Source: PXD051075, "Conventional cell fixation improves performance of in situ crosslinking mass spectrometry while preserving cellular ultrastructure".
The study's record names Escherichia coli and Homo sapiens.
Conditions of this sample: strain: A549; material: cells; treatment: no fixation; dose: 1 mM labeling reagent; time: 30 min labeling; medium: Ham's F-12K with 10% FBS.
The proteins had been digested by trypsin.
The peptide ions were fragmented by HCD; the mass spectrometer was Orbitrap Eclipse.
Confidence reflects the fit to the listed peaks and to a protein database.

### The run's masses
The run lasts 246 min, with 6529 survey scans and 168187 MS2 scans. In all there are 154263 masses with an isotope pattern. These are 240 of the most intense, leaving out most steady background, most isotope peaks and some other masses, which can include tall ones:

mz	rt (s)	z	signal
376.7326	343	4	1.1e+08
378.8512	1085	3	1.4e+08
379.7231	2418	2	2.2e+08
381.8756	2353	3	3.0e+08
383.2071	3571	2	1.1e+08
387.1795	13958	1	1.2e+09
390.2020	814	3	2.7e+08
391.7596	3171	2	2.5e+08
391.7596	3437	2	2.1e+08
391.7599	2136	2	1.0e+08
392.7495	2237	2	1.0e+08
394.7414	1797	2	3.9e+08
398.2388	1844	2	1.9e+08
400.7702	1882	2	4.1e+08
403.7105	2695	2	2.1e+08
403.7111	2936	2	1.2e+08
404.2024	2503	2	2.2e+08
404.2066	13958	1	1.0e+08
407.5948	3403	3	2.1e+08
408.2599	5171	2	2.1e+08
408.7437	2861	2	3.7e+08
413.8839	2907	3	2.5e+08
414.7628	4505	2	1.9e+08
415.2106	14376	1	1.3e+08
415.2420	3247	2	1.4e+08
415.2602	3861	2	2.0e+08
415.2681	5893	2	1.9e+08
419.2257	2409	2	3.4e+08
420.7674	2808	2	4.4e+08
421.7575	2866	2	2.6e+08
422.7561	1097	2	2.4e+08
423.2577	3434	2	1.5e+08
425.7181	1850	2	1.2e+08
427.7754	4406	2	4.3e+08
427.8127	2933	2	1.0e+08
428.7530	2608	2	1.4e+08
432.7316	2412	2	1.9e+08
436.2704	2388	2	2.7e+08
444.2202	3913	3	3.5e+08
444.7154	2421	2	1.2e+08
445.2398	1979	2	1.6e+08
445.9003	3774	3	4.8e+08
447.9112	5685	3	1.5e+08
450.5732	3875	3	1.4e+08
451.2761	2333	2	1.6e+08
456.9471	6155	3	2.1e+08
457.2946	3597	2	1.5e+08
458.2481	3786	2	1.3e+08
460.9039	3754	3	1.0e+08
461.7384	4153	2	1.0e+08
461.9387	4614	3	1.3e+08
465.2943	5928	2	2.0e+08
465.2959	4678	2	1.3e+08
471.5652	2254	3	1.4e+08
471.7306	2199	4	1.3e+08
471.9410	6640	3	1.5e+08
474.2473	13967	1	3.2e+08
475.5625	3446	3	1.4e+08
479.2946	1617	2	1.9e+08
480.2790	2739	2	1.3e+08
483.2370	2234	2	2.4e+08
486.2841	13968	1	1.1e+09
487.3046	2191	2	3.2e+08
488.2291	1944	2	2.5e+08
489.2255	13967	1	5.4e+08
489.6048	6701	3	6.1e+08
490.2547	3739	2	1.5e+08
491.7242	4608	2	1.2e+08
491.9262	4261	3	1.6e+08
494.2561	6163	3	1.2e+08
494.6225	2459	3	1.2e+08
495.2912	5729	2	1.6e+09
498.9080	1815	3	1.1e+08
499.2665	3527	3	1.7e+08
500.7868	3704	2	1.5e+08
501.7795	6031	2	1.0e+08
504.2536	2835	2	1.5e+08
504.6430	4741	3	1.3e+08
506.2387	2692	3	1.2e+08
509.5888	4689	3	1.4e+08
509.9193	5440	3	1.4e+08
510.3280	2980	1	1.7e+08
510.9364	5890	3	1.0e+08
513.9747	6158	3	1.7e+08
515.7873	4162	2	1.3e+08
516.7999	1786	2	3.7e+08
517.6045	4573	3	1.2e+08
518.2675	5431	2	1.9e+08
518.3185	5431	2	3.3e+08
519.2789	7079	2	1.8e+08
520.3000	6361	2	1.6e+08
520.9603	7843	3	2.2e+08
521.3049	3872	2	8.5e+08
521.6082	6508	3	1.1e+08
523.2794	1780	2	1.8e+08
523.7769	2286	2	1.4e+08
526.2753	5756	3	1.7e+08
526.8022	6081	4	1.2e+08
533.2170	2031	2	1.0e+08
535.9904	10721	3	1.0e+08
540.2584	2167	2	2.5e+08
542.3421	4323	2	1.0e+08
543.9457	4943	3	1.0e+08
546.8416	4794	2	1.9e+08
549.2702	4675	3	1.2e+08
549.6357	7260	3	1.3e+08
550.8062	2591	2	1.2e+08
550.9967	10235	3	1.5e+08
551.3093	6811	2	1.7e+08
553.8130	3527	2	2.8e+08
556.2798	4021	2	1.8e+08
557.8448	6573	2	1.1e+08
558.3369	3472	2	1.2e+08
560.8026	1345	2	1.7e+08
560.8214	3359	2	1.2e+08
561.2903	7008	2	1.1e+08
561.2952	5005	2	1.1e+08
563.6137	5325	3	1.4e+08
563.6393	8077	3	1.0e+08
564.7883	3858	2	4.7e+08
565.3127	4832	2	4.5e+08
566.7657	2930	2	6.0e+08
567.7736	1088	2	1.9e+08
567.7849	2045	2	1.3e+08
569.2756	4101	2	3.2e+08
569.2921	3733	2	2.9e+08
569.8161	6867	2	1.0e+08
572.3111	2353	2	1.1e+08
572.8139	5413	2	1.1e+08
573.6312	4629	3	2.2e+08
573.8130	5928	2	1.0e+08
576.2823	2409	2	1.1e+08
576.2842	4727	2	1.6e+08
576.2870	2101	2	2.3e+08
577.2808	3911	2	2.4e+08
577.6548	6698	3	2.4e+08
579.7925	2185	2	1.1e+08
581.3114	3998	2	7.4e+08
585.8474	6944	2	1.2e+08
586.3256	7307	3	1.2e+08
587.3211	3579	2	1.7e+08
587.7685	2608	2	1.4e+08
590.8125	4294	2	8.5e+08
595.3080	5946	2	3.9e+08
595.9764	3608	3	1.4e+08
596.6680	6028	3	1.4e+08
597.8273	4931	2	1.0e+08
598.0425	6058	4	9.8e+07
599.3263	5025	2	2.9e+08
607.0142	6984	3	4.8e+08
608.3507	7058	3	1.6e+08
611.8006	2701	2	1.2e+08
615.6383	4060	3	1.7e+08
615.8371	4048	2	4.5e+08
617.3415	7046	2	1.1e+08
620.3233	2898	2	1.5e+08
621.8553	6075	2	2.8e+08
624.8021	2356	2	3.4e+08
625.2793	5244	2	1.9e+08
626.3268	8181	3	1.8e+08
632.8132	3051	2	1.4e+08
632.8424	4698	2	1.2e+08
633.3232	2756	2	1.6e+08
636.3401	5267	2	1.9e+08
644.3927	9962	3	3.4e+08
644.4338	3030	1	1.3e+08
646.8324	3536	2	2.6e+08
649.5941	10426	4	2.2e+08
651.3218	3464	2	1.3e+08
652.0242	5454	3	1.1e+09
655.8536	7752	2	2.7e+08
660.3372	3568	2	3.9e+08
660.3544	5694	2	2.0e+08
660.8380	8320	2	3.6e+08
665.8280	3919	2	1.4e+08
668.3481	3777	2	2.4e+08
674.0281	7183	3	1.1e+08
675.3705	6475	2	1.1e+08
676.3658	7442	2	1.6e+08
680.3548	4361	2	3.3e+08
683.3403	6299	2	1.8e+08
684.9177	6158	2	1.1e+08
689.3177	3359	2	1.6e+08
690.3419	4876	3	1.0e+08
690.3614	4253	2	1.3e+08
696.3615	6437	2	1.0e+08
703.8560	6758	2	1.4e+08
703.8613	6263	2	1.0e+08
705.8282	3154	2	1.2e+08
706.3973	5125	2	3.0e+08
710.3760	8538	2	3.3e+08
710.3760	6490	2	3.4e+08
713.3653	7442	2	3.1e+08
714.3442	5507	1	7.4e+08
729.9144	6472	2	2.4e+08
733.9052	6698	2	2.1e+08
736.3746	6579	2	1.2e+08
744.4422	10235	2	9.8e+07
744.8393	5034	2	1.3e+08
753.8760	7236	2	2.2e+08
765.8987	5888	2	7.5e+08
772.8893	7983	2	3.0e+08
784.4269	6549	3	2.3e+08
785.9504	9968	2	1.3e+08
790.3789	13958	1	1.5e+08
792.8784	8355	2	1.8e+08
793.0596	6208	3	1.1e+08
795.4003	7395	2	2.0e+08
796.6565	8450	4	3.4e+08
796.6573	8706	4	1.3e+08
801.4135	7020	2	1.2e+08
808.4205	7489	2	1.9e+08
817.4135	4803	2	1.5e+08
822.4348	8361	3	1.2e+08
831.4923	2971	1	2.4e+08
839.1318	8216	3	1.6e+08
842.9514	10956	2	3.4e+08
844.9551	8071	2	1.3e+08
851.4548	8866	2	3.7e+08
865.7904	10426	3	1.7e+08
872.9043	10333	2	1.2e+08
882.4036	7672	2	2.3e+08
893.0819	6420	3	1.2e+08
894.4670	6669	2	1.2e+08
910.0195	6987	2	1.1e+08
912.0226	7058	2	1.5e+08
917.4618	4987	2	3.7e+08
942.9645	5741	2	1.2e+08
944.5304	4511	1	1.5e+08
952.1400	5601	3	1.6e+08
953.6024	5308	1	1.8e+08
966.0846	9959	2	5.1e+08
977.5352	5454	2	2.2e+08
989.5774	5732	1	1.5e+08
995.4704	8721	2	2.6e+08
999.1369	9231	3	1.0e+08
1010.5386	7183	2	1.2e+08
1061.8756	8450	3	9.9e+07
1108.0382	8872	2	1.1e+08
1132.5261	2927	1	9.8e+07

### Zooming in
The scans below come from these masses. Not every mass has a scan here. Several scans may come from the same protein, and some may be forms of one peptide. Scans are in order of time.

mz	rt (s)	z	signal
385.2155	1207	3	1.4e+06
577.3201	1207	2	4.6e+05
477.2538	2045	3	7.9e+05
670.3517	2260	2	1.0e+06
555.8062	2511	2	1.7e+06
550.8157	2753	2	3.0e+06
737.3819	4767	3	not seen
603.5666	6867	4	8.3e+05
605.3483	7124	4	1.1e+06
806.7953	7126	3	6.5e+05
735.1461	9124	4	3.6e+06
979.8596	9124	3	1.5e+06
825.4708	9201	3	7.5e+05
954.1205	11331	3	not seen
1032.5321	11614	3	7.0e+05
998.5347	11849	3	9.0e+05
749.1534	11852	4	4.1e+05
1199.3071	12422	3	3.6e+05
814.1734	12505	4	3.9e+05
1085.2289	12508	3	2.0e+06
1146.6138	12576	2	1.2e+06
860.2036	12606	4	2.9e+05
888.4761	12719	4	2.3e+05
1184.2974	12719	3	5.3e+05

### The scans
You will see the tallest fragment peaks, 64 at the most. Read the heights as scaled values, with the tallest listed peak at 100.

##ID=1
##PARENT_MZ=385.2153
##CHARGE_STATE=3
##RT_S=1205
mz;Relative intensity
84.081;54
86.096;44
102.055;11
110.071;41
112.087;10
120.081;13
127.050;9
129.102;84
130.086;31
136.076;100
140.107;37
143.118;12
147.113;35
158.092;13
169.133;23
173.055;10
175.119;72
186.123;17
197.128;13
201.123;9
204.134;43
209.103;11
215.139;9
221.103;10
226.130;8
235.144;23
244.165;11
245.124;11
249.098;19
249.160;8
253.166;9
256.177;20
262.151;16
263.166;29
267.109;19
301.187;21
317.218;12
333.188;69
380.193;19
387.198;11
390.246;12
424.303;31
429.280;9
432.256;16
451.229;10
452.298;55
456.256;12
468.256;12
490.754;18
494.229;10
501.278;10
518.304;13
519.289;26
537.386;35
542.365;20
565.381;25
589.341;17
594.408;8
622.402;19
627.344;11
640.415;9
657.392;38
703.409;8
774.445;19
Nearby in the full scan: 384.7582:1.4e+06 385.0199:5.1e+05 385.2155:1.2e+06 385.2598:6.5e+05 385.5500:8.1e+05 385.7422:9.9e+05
Possible sequences:
#1 LEHAK[+56.0262]SVASR: 0.90
Identified fragments: 175.119 = y1, 333.188 = y3, 86.096 = immonium L/I, 110.071 = immonium H, 519.289 = y5, 380.193 = b3, 774.445 = y7, 432.256 = y4, 262.151 = y2, 158.092 = y1-NH3, 456.256 = y8²⁺, 245.124 = y2-NH3, 102.055 = immonium E, 112.087 = immonium R-NH3, 451.229 = b4, 501.278 = y5-H2O, 215.139 = a2, 703.409 = y6

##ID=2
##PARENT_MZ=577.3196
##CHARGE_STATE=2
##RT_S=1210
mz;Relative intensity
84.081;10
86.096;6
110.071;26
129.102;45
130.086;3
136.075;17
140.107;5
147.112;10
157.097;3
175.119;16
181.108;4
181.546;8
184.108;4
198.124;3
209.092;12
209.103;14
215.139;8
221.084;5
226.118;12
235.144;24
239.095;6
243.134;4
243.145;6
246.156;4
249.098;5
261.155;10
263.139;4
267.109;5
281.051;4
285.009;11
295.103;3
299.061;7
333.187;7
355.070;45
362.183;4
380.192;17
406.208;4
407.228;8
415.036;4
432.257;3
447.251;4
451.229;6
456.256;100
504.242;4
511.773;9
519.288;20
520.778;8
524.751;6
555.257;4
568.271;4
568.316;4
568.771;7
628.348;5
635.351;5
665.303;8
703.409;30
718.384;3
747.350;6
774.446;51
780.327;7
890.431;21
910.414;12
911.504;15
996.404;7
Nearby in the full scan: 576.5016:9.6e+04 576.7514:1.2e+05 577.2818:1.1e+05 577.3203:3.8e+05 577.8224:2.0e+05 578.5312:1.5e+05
The same neutral mass as scan 1, in a different charge state and at about the same time. The peaks in common include that scan's b4, y1, y3, y4, y5, y6, y7 and y8²⁺.
Possible sequences:
#1 LEHAK[+56.0262]SVASR: 0.90
Identified fragments: 456.256 = y8²⁺, 774.446 = y7, 703.409 = y6, 110.071 = immonium H, 519.288 = y5, 380.192 = b3, 175.119 = y1, 911.504 = y8, 209.103 = int(HA), 511.773 = y9-H2O²⁺, 215.139 = a2, 520.778 = y9²⁺, 333.187 = y3, 86.096 = immonium L/I, 451.229 = b4, 267.109 = int(EH), 249.098 = int(EH-H2O), 635.351 = b5, 181.108 = int(HA-CO), 447.251 = y8-H2O²⁺, 362.183 = b3-H2O, 568.316 = prec-H2O²⁺, 243.134 = b2, 432.257 = y4

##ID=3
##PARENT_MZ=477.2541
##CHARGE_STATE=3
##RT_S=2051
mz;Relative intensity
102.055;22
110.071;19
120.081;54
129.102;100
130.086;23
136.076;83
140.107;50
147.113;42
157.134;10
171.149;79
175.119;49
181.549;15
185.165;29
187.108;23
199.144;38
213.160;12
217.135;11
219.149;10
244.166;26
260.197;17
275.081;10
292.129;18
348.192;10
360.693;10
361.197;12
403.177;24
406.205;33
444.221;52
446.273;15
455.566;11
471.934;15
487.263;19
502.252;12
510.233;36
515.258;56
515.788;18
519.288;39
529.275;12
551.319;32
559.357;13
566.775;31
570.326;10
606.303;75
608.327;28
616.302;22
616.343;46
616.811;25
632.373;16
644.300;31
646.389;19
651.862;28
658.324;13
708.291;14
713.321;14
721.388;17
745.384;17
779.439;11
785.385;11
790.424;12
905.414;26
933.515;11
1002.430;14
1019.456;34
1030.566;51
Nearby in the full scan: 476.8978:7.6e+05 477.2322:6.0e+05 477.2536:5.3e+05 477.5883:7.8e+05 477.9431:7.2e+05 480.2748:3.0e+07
Possible sequences:
#1 VVVLNC[+57.0215]EPSKER: 0.99
Identified fragments: 171.149 = a2, 175.119 = y1, 616.343 = y5, 519.288 = y4, 199.144 = b2, 510.233 = y8²⁺, 1019.456 = y8, 566.775 = y9²⁺, 905.414 = y7, 102.055 = immonium E, 745.384 = y6, 1002.430 = y8-NH3
Likely co-fragmented peptide: SRAEAESM[+15.9949]YQIK [z=3] - 147.113 = y1, 260.197 = y2, 444.221 = b4, 515.258 = b5, 551.319 = y4, 644.300 = b6, 785.385 = y6

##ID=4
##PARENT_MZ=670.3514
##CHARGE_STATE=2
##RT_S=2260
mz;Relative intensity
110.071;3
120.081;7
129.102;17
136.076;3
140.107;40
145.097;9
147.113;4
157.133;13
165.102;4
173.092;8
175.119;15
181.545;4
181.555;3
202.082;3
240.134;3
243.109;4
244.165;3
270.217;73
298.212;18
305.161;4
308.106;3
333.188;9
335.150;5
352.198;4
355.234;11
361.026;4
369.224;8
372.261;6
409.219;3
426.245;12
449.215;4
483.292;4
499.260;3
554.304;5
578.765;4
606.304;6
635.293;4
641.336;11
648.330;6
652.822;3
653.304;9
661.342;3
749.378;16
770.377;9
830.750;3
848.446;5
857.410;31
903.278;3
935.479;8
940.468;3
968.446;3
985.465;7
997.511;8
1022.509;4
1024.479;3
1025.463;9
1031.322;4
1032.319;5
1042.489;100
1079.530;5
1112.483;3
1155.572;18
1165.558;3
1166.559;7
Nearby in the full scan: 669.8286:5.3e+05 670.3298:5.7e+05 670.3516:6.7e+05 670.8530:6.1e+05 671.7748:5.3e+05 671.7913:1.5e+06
Possible sequences:
#1 K[+56.0262]LGQSESQGPPR: 0.90
Identified fragments: 1042.489 = y10, 270.217 = a2, 857.410 = y8, 298.212 = b2, 1155.572 = y11, 175.119 = y1, 157.133 = a1, 426.245 = y4, 641.336 = y6, 355.234 = b3, 1025.463 = y10-NH3, 770.377 = y7, 369.224 = y3, 985.465 = y9, 554.304 = y5, 483.292 = b4, 449.215 = b8-NH3²⁺, 352.198 = y3-NH3, 661.342 = prec-H2O²⁺, 1024.479 = y10-H2O, 968.446 = y9-NH3, 409.219 = y4-NH3

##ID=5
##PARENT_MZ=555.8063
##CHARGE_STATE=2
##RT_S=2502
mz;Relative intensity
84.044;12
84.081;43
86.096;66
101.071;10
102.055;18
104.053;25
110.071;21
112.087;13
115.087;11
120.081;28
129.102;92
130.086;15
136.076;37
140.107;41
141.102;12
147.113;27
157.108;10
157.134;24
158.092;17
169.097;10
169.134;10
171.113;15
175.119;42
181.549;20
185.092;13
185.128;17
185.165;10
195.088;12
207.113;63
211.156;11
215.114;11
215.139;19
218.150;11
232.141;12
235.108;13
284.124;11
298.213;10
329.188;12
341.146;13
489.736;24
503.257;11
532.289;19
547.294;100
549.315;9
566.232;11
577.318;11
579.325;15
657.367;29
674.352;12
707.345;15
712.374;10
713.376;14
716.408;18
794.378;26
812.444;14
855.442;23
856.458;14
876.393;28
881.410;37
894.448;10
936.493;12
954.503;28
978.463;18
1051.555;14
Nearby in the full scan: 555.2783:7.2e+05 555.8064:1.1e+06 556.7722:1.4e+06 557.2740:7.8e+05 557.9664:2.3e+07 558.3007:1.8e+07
Possible sequences:
#1 RVFEK[+56.0262]YGR: 0.90
Identified fragments: 547.294 = prec-NH3²⁺, 175.119 = y1, 136.076 = immonium Y, 954.503 = y7, 120.081 = immonium F, 855.442 = y6, 532.289 = b4, 102.055 = immonium E, 716.408 = b5, 158.092 = y1-NH3, 579.325 = y4, 112.087 = immonium R-NH3, 232.141 = y2, 936.493 = b7, 84.044 = immonium E-H2O, 215.114 = y2-NH3, 157.108 = y1-H2O

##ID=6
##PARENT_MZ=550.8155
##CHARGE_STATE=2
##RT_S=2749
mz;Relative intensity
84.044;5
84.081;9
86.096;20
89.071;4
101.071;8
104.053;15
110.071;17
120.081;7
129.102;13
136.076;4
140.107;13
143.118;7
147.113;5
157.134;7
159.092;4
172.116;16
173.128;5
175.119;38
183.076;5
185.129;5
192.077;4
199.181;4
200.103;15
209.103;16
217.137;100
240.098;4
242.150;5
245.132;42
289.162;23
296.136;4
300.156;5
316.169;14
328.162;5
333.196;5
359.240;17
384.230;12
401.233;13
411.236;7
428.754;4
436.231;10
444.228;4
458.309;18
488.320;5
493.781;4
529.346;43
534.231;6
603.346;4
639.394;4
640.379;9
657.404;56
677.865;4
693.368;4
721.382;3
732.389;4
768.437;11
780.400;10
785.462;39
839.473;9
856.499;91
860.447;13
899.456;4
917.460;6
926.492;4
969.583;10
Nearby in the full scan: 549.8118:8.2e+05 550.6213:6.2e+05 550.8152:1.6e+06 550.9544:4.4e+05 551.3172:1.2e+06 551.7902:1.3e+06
Possible sequences:
#1 MLAQQAVK[+56.0262]R: 0.90
Identified fragments: 217.137 = a2, 856.499 = y7, 657.404 = y5, 529.346 = y4, 245.132 = b2, 785.462 = y6, 175.119 = y1, 86.096 = immonium L/I, 458.309 = y3, 359.240 = y2, 104.053 = immonium M, 200.103 = int(AQ), 316.169 = b3, 768.437 = y6-NH3, 969.583 = y8, 640.379 = y5-NH3, 839.473 = y7-NH3, 101.071 = immonium Q, 157.134 = int(LA-CO), 84.044 = immonium Q-NH3, 185.129 = int(LA), 328.162 = int(AQQ), 428.754 = y7²⁺, 444.228 = b4

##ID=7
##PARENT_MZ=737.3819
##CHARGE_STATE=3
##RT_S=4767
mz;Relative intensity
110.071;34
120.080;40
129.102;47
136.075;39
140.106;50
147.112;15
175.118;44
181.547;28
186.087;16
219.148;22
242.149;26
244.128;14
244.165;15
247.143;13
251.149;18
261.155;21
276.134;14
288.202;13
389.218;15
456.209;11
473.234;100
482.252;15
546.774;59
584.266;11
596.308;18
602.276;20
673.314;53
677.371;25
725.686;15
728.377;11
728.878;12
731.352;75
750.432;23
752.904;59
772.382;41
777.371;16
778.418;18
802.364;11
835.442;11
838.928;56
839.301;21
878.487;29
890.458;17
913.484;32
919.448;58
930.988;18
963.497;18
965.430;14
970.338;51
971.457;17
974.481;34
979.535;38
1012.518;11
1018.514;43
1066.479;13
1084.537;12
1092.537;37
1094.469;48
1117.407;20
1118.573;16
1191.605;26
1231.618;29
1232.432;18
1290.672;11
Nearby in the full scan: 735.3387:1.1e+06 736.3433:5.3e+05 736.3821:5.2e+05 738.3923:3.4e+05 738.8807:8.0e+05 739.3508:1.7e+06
Possible sequences:
#1 LHNQK[+56.0262]TGQEVVFVAEPDNK selected as M+1: 0.90
Identified fragments: 473.234 = y4, 546.774 = b9²⁺, 919.448 = y8, 673.314 = y6, 129.102 = y1-H2O, 1018.514 = y9, 772.382 = y7, 120.080 = immonium F, 1092.537 = b9, 110.071 = immonium H, 1191.605 = b10, 677.371 = b5, 219.148 = int(VF-CO), 261.155 = y2, 602.276 = y5, 596.308 = b10²⁺, 251.149 = b2, 778.418 = b6, 963.497 = b8, 186.087 = int(GQ), 147.112 = y1, 482.252 = b8²⁺, 244.128 = y2-NH3, 247.143 = int(VF), 584.266 = y5-H2O, 1290.672 = b11, 456.209 = y4-NH3, 835.442 = b7

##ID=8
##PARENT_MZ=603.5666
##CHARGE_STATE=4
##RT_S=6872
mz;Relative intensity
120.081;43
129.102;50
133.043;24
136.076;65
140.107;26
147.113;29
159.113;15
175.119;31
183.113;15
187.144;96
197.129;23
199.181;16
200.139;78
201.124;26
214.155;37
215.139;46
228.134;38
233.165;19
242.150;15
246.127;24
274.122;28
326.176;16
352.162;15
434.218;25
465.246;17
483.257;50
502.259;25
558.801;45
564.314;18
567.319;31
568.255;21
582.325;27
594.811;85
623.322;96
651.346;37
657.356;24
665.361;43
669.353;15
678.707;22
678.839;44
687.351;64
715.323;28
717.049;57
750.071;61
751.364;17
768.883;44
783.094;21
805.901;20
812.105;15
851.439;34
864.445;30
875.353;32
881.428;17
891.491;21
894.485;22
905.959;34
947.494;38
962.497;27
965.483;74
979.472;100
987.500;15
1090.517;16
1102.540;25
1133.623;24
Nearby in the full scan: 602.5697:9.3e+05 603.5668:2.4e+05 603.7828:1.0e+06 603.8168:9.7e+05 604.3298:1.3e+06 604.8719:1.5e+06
Possible sequences:
#1 TLLC[+57.0215]LSLTGPHKLEEGEVAMGR: 0.90
Identified fragments: 187.144 = a2, 215.139 = b2, 905.959 = y17²⁺, 175.119 = y1, 962.497 = y18²⁺, 434.218 = y4, 133.043 = immonium C(cam), 197.129 = b2-H2O, 805.901 = y15²⁺, 1090.517 = y10

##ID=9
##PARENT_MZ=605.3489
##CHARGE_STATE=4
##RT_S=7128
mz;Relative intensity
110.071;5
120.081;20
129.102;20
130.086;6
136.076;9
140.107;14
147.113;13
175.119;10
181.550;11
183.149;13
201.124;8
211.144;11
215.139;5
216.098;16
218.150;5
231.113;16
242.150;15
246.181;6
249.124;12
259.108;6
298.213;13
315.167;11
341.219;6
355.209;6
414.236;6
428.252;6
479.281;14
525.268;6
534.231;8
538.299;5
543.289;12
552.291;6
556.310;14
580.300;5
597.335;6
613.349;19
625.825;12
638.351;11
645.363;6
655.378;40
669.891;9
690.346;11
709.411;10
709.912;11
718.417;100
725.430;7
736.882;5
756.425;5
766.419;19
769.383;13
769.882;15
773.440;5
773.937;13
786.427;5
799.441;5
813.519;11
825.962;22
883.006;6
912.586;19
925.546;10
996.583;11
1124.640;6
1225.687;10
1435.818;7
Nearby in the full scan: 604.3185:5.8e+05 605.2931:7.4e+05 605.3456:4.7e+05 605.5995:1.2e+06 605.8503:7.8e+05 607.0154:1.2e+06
Possible sequences:
#1 LQVTNVLSQPLTQATVKLEHAK: 0.99
Identified fragments: 718.417 = y13²⁺, 655.378 = b6, 825.962 = y15²⁺, 129.102 = y1-H2O, 613.349 = y11²⁺, 216.098 = int(TN), 242.150 = b2, 556.310 = b5, 479.281 = y13³⁺, 147.113 = y1, 183.149 = int(PL-CO), 773.937 = y14-NH3²⁺, 996.583 = y9, 638.351 = b6-NH3, 315.167 = int(VTN), 709.912 = y13-H2O²⁺ M+1, 211.144 = int(PL), 1225.687 = y11, 709.411 = y13-H2O²⁺, 925.546 = y8, 669.891 = y12²⁺, 201.124 = y2-NH3, 725.430 = y6, 1435.818 = y13, 414.236 = int(VTNV), 130.086 = y1-NH3, 597.335 = y5, 355.209 = y3, 428.252 = int(TNVL), 1124.640 = y10, 341.219 = b3, 215.139 = int(LT), 110.071 = immonium H, 218.150 = y2, 773.440 = y14-H2O²⁺, 538.299 = b5-H2O

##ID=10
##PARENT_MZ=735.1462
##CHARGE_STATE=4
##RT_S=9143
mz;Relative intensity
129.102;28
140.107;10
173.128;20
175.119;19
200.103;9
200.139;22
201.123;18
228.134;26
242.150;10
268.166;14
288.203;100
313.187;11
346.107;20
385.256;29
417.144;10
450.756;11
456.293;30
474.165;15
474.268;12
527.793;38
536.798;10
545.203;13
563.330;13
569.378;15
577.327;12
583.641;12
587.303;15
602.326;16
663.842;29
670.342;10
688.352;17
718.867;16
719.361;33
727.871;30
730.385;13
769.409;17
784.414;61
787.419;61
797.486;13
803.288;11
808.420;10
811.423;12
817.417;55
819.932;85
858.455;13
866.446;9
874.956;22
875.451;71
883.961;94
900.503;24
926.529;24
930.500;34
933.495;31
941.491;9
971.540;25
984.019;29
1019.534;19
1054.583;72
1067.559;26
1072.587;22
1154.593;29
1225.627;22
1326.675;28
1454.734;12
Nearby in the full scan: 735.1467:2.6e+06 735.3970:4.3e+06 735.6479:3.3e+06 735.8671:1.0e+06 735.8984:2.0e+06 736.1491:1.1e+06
Possible sequences:
#1 LSKEETVLATVQALQTASHLSQQADLR: 0.99
Identified fragments: 288.203 = y2, 883.961 = y16²⁺, 819.932 = y15²⁺, 1054.583 = b10-H2O, 875.451 = y16-NH3²⁺, 784.414 = y14²⁺, 787.419 = b7, 817.417 = y7, 527.793 = b10-H2O²⁺, 930.500 = y8, 719.361 = y13-NH3²⁺, 933.495 = y17²⁺, 727.871 = y13²⁺, 663.842 = y12²⁺, 984.019 = y18²⁺, 1154.593 = y10, 1326.675 = y12, 228.134 = int(VQ), 1067.559 = y9, 971.540 = b9, 900.503 = b8, 1225.627 = y11, 874.956 = y16-H2O²⁺, 1072.587 = b10, 200.139 = int(VQ-CO), 173.128 = a2, 175.119 = y1, 1019.534 = y19²⁺, 201.123 = b2, 688.352 = b6, 769.409 = b7-H2O, 718.867 = y13-H2O²⁺, 602.326 = y5, 587.303 = b5, 730.385 = y6, 811.423 = y15-NH3²⁺, 1454.734 = y13, 474.268 = y4, 577.327 = b11-H2O²⁺, 313.187 = int(QAL), 450.756 = b8²⁺, 242.150 = int(LQ), 536.798 = b10²⁺, 670.342 = b6-H2O, 200.103 = int(QA)

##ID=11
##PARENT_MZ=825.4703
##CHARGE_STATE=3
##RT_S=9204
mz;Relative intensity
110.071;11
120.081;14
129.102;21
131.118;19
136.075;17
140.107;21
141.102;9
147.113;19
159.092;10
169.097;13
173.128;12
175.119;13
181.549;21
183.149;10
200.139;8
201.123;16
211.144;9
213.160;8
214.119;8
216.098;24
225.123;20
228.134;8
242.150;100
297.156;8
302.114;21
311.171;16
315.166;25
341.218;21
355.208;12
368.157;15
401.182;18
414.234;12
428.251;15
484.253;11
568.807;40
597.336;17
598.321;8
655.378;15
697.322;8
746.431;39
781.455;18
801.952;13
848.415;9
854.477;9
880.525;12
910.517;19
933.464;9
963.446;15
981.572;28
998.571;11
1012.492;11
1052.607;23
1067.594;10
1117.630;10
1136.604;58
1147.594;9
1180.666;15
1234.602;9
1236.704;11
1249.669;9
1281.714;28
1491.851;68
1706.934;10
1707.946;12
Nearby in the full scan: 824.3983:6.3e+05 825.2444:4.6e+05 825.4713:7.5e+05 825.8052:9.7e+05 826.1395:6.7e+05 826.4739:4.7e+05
Compared with scan 9, this peptide measures about 56.02 Da heavier. The peaks in common include that scan's b2, b3, b6, y1, y3 and y5. Moved by the same mass: that scan's y6 to 781.455, y8 to 981.572, y9 to 1052.607, y10 to 1180.666, y11 to 1281.714.
Possible sequences:
#1 LQVTNVLSQPLTQATVK[+56.0262]LEHAK: 0.90
Identified fragments: 242.150 = b2, 1491.851 = y13, 746.431 = y13²⁺, 1281.714 = y11, 981.572 = y8, 315.166 = int(VTN), 216.098 = int(TN), 1052.607 = y9, 341.218 = b3, 129.102 = y1-H2O, 225.123 = b2-NH3, 147.113 = y1, 910.517 = y16²⁺, 781.455 = y6, 597.336 = y5, 201.123 = y2-NH3, 1180.666 = y10, 655.378 = b6, 428.251 = int(TNVL), 801.952 = y14-NH3²⁺, 414.234 = int(VTNV), 880.525 = y7, 1707.946 = y15 M+1, 355.208 = y3, 484.253 = y4, 110.071 = immonium H, 1067.594 = y19²⁺, 183.149 = int(PL-CO), 1706.934 = y15, 211.144 = int(PL), 200.139 = y2-H2O, 297.156 = int(VTN-H2O), 228.134 = int(QV), 213.160 = int(VL), 214.119 = int(NV)

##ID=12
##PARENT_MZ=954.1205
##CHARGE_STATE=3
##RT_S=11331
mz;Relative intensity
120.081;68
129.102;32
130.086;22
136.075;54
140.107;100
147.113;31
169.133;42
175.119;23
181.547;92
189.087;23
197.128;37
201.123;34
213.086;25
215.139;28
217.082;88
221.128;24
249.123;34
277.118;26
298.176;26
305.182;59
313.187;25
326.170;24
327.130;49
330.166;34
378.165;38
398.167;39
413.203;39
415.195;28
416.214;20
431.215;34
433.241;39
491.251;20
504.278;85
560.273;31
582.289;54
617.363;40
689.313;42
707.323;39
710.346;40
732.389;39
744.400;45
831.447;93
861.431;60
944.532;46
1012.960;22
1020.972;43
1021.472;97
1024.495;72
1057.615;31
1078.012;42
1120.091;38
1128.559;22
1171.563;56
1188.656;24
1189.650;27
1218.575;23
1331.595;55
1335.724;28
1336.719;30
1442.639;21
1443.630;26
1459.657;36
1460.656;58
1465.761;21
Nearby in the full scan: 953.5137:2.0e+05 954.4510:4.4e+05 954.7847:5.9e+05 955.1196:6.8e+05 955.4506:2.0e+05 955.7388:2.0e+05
Possible sequences:
#1 SEITFELPDNAK[+56.0262]QC[+57.0215]FYEDIAQGTK: 0.90
Identified fragments: 1021.472 = y17²⁺ M+1, 217.082 = b2, 504.278 = y5, 1024.495 = y9, 120.081 = immonium F, 861.431 = y8, 305.182 = y3, 1460.656 = y12 M+1, 1171.563 = y10, 1331.595 = y11, 582.289 = int(PDNAK[+56.0262]), 136.075 = immonium Y, 327.130 = int(PDN), 1020.972 = y17²⁺, 689.313 = b6-H2O, 710.346 = int(PDNAK[+56.0262]Q), 617.363 = y6, 398.167 = int(PDNA), 732.389 = y7, 707.323 = b6, 413.203 = b4-H2O, 433.241 = y4, 378.165 = int(TFE), 197.128 = int(IT-H2O), 1459.657 = y12, 249.123 = int(TF), 431.215 = b4, 330.166 = b3, 129.102 = y1-H2O, 560.273 = b5-H2O, 147.113 = y1, 215.139 = int(IT), 277.118 = int(FE), 1443.630 = y12-NH3 M+1, 313.187 = int(K[+56.0262]Q), 213.086 = int(PD), 221.128 = int(TF-CO), 326.170 = int(LPD), 189.087 = a2, 130.086 = y1-NH3, 1442.639 = y12-NH3, 491.251 = int(EITF), 416.214 = y4-NH3

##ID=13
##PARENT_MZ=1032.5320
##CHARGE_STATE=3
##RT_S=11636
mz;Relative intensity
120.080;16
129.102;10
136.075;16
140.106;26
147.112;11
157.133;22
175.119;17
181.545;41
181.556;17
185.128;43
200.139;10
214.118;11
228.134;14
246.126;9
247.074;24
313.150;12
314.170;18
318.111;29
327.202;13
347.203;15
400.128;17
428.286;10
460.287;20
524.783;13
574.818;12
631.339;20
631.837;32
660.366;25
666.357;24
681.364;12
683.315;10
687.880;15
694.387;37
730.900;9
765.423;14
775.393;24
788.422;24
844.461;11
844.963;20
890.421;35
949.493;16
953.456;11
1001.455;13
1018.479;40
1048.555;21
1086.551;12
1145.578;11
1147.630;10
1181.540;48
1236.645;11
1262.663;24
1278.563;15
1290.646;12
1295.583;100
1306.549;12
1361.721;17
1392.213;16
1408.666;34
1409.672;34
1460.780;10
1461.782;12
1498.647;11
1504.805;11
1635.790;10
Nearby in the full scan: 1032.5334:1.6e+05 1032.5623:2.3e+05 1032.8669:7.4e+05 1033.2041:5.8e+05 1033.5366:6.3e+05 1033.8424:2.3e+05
Possible sequences:
#1 LAEPSQMLK[+56.0262]HAVVNLINYQDDAELATR: 0.85
Identified fragments: 1295.583 = y11, 1181.540 = y10, 185.128 = b2, 1018.479 = y9, 890.421 = y8, 1409.672 = y12 M+1, 1408.666 = y12, 631.837 = b11²⁺, 660.366 = y6, 775.393 = y7, 1262.663 = b11, 157.133 = a2, 844.963 = b15²⁺ M+1, 460.287 = y4, 314.170 = b3, 175.119 = y1, 1361.721 = b12, 136.075 = immonium Y, 347.203 = y3, 1278.563 = y11-NH3, 228.134 = int(NL), 327.202 = int(VNL), 1001.455 = y9-NH3, 313.150 = int(PSQ), 1461.782 = b13 M+1, 681.364 = b12²⁺, 214.118 = int(VN), 844.461 = b15²⁺, 1635.790 = y14, 200.139 = int(NL-CO), 1460.780 = b13, 730.900 = b13²⁺

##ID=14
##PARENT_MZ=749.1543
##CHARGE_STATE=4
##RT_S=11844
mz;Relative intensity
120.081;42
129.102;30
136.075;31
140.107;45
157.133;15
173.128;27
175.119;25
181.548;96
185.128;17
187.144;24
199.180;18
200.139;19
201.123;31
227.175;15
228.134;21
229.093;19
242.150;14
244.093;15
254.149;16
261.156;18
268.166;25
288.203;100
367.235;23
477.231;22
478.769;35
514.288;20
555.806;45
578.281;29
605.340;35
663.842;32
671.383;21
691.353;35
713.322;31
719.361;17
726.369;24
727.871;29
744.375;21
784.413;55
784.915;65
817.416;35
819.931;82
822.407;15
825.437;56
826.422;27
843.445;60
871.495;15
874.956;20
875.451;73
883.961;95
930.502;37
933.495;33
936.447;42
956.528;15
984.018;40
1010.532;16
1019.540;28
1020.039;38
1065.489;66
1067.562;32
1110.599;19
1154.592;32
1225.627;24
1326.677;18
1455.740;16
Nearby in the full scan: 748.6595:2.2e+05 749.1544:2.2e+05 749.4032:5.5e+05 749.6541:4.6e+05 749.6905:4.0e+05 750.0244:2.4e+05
Compared with scan 10, this peptide measures about 56.03 Da heavier. Recurring here: that scan's y12²⁺, y13²⁺, y14²⁺, y15²⁺, y16²⁺, y17²⁺, y18²⁺ and y19²⁺. Moved by the same mass, divided by the ion's charge: that scan's b6 to 744.375, b7 to 843.445, b8 to 956.528, b8²⁺ to 478.769.
Possible sequences:
#1 LSK[+56.0262]EETVLATVQALQTASHLSQQADLR: 0.90
Identified fragments: 288.203 = y2, 883.961 = y16²⁺, 819.931 = y15²⁺, 875.451 = y16-NH3²⁺, 784.915 = y14²⁺ M+1, 843.445 = b7, 825.437 = b7-H2O, 784.413 = y14²⁺, 555.806 = b10-H2O²⁺, 984.018 = y18²⁺, 1020.039 = y19²⁺ M+1, 930.502 = y8, 478.769 = b8²⁺, 605.340 = b11-H2O²⁺, 817.416 = y7, 933.495 = y17²⁺, 663.842 = y12²⁺, 1154.592 = y10, 1067.562 = y9, 201.123 = b2, 727.871 = y13²⁺, 1019.540 = y19²⁺, 826.422 = b7-NH3, 173.128 = a2, 175.119 = y1, 1225.627 = y11, 726.369 = b6-H2O, 367.235 = b3-H2O, 228.134 = int(VQ), 744.375 = b6, 514.288 = b4, 874.956 = y16-H2O²⁺, 200.139 = int(VQ-CO), 1110.599 = b10-H2O, 1326.677 = y12, 719.361 = y13-NH3²⁺, 185.128 = int(LA), 1010.532 = b9-NH3, 157.133 = int(LA-CO), 956.528 = b8, 242.150 = int(LQ)

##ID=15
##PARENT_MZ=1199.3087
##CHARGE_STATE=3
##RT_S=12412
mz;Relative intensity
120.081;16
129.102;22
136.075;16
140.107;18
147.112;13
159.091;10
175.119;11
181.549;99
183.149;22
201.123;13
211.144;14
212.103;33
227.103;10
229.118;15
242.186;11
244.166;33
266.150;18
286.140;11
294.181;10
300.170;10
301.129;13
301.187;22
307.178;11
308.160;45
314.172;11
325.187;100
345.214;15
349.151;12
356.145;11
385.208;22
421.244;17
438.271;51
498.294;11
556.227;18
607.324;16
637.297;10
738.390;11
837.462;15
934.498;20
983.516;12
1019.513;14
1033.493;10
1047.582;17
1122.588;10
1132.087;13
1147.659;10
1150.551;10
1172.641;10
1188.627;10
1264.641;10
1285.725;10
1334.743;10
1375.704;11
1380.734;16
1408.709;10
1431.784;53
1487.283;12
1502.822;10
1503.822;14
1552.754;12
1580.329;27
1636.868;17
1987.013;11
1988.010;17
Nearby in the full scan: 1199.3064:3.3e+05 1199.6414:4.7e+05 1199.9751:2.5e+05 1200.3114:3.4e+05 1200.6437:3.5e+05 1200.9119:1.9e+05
Possible sequences:
#1 NPILWNVADVVIKFPEEEAPSTVLSQNLFTPK: 0.90
Identified fragments: 325.187 = b3, 1431.784 = y13, 438.271 = b4, 308.160 = b3-NH3, 244.166 = y2, 212.103 = b2, 129.102 = y1-H2O, 183.149 = int(PI-CO), 385.208 = int(VADV), 934.498 = y8, 556.227 = int(PEEEA), 1988.010 = y18 M+1, 1047.582 = y9, 421.244 = b4-NH3, 607.324 = b5-NH3, 120.081 = immonium F, 837.462 = b7, 345.214 = y3, 211.144 = int(PI), 1503.822 = y14 M+1, 147.112 = y1, 201.123 = int(TV), 301.129 = int(WN), 1487.283 = b27-H2O²⁺, 356.145 = int(PEE), 242.186 = int(IK), 286.140 = int(VAD), 498.294 = int(PSTVL), 1987.013 = y18, 738.390 = b6, 314.172 = int(DVV), 307.178 = b3-H2O, 227.103 = int(PE), 1122.588 = b10, 294.181 = y5-H2O²⁺, 159.091 = immonium W, 1334.743 = b12, 300.170 = int(LW), 1502.822 = y14

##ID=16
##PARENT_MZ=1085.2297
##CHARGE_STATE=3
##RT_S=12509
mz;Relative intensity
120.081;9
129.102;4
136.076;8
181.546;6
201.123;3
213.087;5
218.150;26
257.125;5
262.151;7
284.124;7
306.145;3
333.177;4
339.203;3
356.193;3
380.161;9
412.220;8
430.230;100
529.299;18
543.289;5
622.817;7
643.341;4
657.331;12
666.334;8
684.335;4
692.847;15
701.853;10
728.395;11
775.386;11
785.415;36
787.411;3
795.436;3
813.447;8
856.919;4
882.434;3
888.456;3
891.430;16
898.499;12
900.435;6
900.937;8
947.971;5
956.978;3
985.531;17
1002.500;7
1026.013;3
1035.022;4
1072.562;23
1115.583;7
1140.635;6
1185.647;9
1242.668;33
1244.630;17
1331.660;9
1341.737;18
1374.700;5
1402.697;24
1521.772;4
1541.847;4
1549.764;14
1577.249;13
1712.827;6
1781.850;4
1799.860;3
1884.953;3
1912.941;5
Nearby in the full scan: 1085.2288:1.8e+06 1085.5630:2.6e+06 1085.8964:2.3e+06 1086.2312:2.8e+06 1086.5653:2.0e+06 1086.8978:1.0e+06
Possible sequences:
#1 ASLDRPFTNLESAFYSIVGLSSLGAQVPDAK: 0.99
Identified fragments: 430.230 = y4, 785.415 = y8, 1242.668 = y13, 218.150 = y2, 1402.697 = b13, 1072.562 = y11, 529.299 = y5, 1341.737 = y14, 1244.630 = b11, 985.531 = y10, 891.430 = b16-H2O²⁺, 692.847 = b13-H2O²⁺, 1549.764 = b14, 657.331 = b12-H2O²⁺, 898.499 = y9, 728.395 = y7, 775.386 = b14²⁺, 701.853 = b13²⁺, 1331.660 = b12, 120.081 = immonium F, 1185.647 = y12, 900.937 = b16²⁺ M+1, 666.334 = b12²⁺, 136.076 = immonium Y, 412.220 = y4-H2O, 284.124 = int(PDA), 622.817 = b11²⁺, 1115.583 = b10, 1002.500 = b9, 900.435 = b16²⁺, 1712.827 = b15, 543.289 = b5, 213.087 = int(PD), 1912.941 = b17, 947.971 = b17-H2O²⁺, 257.125 = int(GAQ), 1374.700 = a13, 856.919 = b15²⁺, 1035.022 = b19²⁺, 1781.850 = b16-H2O, 1541.847 = y16, 1521.772 = a14, 333.177 = y3, 129.102 = y1-H2O, 1799.860 = b16, 1026.013 = b19-H2O²⁺, 888.456 = b8, 201.123 = y2-NH3, 787.411 = b7, 1884.953 = a17, 356.193 = int(GAQV), 306.145 = int(SAF), 956.978 = b17²⁺

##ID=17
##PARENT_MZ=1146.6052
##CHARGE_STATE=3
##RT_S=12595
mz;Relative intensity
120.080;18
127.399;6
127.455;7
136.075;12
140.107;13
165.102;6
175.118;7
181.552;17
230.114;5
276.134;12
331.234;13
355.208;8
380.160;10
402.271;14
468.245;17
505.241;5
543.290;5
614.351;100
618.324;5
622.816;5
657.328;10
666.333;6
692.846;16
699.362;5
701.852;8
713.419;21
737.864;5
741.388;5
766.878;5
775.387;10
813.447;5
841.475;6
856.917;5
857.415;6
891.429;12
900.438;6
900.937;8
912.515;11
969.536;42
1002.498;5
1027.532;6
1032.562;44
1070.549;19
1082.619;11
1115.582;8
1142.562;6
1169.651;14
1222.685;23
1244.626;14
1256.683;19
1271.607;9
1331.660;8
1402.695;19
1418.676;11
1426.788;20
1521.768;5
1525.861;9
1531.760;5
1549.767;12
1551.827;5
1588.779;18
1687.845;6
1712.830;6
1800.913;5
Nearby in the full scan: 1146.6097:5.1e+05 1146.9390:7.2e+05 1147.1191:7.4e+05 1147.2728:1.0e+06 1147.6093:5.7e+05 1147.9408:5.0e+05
Compared with scan 16, the neutral mass is about 184.13 Da heavier. Recurring here: that scan's b12²⁺, b13, b13²⁺, b14, b14²⁺, b15, b15²⁺ and b16²⁺. Shifted by that mass: scan 16's y2 to 402.271 (y3 here), y4 to 614.351 (y5 here), y5 to 713.419 (y6 here), y7 to 912.515 (y8 here), y8 to 969.536 (y9 here).
Possible sequences:
#1 ASLDRPFTNLESAFYSIVGLSSLGAQVPDAK[+56.0262]K: 0.90
Identified fragments: 614.351 = y5, 969.536 = y9, 713.419 = y6, 1426.788 = y14, 1256.683 = y12, 1402.695 = b13, 120.080 = immonium F, 468.245 = int(PDAK[+56.0262]), 692.846 = b13-H2O²⁺, 402.271 = y3, 1244.626 = b11, 1169.651 = y11, 331.234 = y2, 136.075 = immonium Y, 891.429 = b16-H2O²⁺, 1549.767 = b14, 1082.619 = y10, 912.515 = y8, 657.328 = b12-H2O²⁺, 775.387 = b14²⁺, 1525.861 = y15, 701.852 = b13²⁺, 1331.660 = b12, 900.937 = b16²⁺ M+1, 1115.582 = b10, 857.415 = b15²⁺ M+1, 666.333 = b12²⁺, 841.475 = y7, 900.438 = b16²⁺, 1712.830 = b15, 766.878 = b14-NH3²⁺, 622.816 = b11²⁺, 543.290 = b5, 1002.498 = b9, 1521.768 = a14, 1531.760 = b14-H2O, 856.917 = b15²⁺

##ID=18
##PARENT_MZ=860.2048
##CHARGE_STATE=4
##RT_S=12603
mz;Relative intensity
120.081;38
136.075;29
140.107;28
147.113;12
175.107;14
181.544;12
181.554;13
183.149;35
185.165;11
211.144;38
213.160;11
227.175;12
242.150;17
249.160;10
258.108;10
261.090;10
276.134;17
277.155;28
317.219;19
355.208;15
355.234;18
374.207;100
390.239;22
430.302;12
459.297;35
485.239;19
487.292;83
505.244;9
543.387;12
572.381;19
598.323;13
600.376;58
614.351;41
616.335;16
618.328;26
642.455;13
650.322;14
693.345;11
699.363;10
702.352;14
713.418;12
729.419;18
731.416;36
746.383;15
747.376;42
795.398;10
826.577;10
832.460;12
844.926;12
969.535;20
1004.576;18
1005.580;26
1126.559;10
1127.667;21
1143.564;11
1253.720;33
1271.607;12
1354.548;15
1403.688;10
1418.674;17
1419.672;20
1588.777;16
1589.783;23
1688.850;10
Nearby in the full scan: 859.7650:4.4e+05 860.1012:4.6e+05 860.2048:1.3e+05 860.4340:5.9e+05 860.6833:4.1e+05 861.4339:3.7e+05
Possible sequences:
#1 ASLDRPFTNLESAFYSIVGLSSLGAQVPDAKK[+56.0262]: 0.25
#2 ASLDRPFTNLESAFYSIVGLSSLGAQVPDAK[+56.0262]K: 0.10
Identified fragments, taking the likeliest candidate: 614.351 = y5, 120.081 = immonium F, 136.075 = immonium Y, 969.535 = y9, 713.418 = y6, 693.345 = b13-NH3²⁺, 1126.559 = b21-NH3²⁺

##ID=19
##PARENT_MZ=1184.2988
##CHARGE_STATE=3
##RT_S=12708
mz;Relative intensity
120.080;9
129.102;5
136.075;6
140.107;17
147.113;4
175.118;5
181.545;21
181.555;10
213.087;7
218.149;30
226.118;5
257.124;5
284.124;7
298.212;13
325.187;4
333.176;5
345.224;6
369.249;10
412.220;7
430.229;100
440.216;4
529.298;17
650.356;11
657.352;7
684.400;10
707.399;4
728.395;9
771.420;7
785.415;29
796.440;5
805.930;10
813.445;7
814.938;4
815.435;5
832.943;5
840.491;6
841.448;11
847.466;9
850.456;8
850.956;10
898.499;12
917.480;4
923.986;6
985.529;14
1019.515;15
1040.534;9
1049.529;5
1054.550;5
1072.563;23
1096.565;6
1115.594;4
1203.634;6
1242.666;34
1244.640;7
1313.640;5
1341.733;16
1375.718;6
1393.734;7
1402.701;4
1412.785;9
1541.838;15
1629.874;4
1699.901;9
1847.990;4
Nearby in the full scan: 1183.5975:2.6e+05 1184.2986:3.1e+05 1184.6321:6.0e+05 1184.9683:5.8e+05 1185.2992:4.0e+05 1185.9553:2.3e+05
Relative to scan 16, the neutral mass is about 297.21 Da heavier. Shared peaks include scan 16's y5, y7, y8, y9, y10, y11, y13 and y14. Shifted by that mass, divided by the ion's charge: scan 16's b5 to 840.491 (b7 here), b10 to 1412.785 (b12 here), b11 to 1541.838 (b13 here), b11²⁺ to 771.420 (b13²⁺ here), b12²⁺ to 814.938 (b14²⁺ here).
Possible sequences:
#1 LK[+56.0262]ASLDRPFTNLESAFYSIVGLSSLGAQVPDAK: 0.90
Identified fragments: 430.229 = y4, 1242.666 = y13, 218.149 = y2, 785.415 = y8, 1072.563 = y11, 529.298 = y5, 1341.733 = y14, 1541.838 = b13, 985.529 = y10, 298.212 = b2, 898.499 = y9, 841.448 = b15-H2O²⁺, 650.356 = b11²⁺, 850.956 = b15²⁺ M+1, 369.249 = b3, 805.930 = b14-H2O²⁺, 728.395 = y7, 1412.785 = b12, 1699.901 = b15, 120.080 = immonium F, 850.456 = b15²⁺, 771.420 = b13²⁺, 284.124 = int(PDA), 657.352 = y6, 412.220 = y4-H2O, 213.087 = int(PD), 840.491 = b7, 923.986 = b16²⁺, 136.075 = immonium Y, 1096.565 = b19-H2O²⁺, 129.102 = y1-H2O, 815.435 = b14²⁺ M+1, 257.124 = int(GAQ), 1054.550 = y11-H2O, 333.176 = y3, 147.113 = y1, 440.216 = int(QVPD), 917.480 = y18-H2O²⁺, 325.187 = int(QVP), 814.938 = b14²⁺

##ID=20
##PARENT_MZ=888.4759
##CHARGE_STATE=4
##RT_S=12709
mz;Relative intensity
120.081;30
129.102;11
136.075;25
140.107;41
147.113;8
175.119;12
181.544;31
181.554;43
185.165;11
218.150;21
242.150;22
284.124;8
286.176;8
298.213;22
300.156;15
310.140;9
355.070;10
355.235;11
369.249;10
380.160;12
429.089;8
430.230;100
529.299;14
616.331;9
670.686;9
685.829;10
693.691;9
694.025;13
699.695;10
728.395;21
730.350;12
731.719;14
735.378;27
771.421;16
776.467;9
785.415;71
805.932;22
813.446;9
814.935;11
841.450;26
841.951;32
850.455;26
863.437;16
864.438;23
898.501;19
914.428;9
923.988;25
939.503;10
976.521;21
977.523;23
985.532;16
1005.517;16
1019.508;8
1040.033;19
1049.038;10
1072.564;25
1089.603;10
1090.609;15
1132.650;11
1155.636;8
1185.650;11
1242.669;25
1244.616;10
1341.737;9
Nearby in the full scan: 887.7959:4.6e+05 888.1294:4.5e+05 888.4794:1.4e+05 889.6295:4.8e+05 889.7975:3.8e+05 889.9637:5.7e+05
Same neutral mass as scan 19, at another charge and at about the same time. Recurring here: that scan's y5, y7, y8, y9, y10, y11, y13 and y14.
Possible sequences:
#1 LK[+56.0262]ASLDRPFTNLESAFYSIVGLSSLGAQVPDAK: 0.85
Identified fragments: 430.230 = y4, 785.415 = y8, 841.951 = b15-H2O²⁺ M+1, 120.081 = immonium F, 841.450 = b15-H2O²⁺, 850.455 = b15²⁺, 1072.564 = y11, 136.075 = immonium Y, 923.988 = b16²⁺, 1242.669 = y13, 805.932 = b14-H2O²⁺, 242.150 = int(LGA), 298.213 = b2, 728.395 = y7, 218.150 = y2, 898.501 = y9, 1040.033 = b18-H2O²⁺, 985.532 = y10, 771.421 = b13²⁺, 1005.517 = b17²⁺, 529.299 = y5, 814.935 = b14²⁺, 129.102 = y1-H2O, 369.249 = b3, 699.695 = b18³⁺, 1049.038 = b18²⁺, 1341.737 = y14, 616.331 = b16³⁺, 670.686 = b17³⁺, 284.124 = int(PDA), 147.113 = y1

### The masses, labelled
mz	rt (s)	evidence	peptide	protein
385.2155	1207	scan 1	LEHAK[+56.0262]SVASR	RPN2
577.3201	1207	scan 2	LEHAK[+56.0262]SVASR	RPN2
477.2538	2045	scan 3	VVVLNC[+57.0215]EPSKER	PDCD11
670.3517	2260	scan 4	K[+56.0262]LGQSESQGPPR	PSMD9
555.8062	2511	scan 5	RVFEK[+56.0262]YGR	SRSF2 (or a close relative)
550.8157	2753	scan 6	MLAQQAVK[+56.0262]R	RPN2
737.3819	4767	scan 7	LHNQK[+56.0262]TGQEVVFVAEPDNK selected as M+1	RPN2
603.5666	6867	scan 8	TLLC[+57.0215]LSLTGPHKLEEGEVAMGR	PDCD11
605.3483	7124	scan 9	LQVTNVLSQPLTQATVKLEHAK	RPN2
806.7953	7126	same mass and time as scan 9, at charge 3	LQVTNVLSQPLTQATVKLEHAK	RPN2
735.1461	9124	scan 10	LSKEETVLATVQALQTASHLSQQADLR	RPN2
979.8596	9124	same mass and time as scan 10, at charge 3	LSKEETVLATVQALQTASHLSQQADLR	RPN2
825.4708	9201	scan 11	LQVTNVLSQPLTQATVK[+56.0262]LEHAK	RPN2
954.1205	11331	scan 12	SEITFELPDNAK[+56.0262]QC[+57.0215]FYEDIAQGTK	TMED7 (or a close relative)
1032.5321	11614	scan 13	LAEPSQMLK[+56.0262]HAVVNLINYQDDAELATR	CTNNB1
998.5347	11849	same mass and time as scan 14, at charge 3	LSK[+56.0262]EETVLATVQALQTASHLSQQADLR	RPN2
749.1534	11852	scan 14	LSK[+56.0262]EETVLATVQALQTASHLSQQADLR	RPN2
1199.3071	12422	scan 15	NPILWNVADVVIKFPEEEAPSTVLSQNLFTPK	RPN2
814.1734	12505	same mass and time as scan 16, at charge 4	ASLDRPFTNLESAFYSIVGLSSLGAQVPDAK	RPN2
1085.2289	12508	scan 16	ASLDRPFTNLESAFYSIVGLSSLGAQVPDAK	RPN2
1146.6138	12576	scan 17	ASLDRPFTNLESAFYSIVGLSSLGAQVPDAK[+56.0262]K	RPN2
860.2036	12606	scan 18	ASLDRPFTNLESAFYSIVGLSSLGAQVPDAKK[+56.0262] (only a guess)	RPN2, if the peptide is right
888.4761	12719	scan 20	LK[+56.0262]ASLDRPFTNLESAFYSIVGLSSLGAQVPDAK	RPN2
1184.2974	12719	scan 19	LK[+56.0262]ASLDRPFTNLESAFYSIVGLSSLGAQVPDAK	RPN2

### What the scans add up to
- Scans 1, 2, 6, 7, 9, 10, 11, 14, 15, 16, 17, 19 and 20: 9 peptides of Dolichyl-diphosphooligosaccharide--protein glycosyltransferase subunit 2 (RPN2, P04844). These scans cover residues 37-70, 152-178, 290-316, 438-456, 492-523 and 620-628 of its 631 residues. Scan 18 may belong here too.
- Scans 3 and 8: 2 peptides of Protein RRP5 homolog (PDCD11, Q14690). These scans cover residues 594-605 and 1215-1236 of its 1871 residues.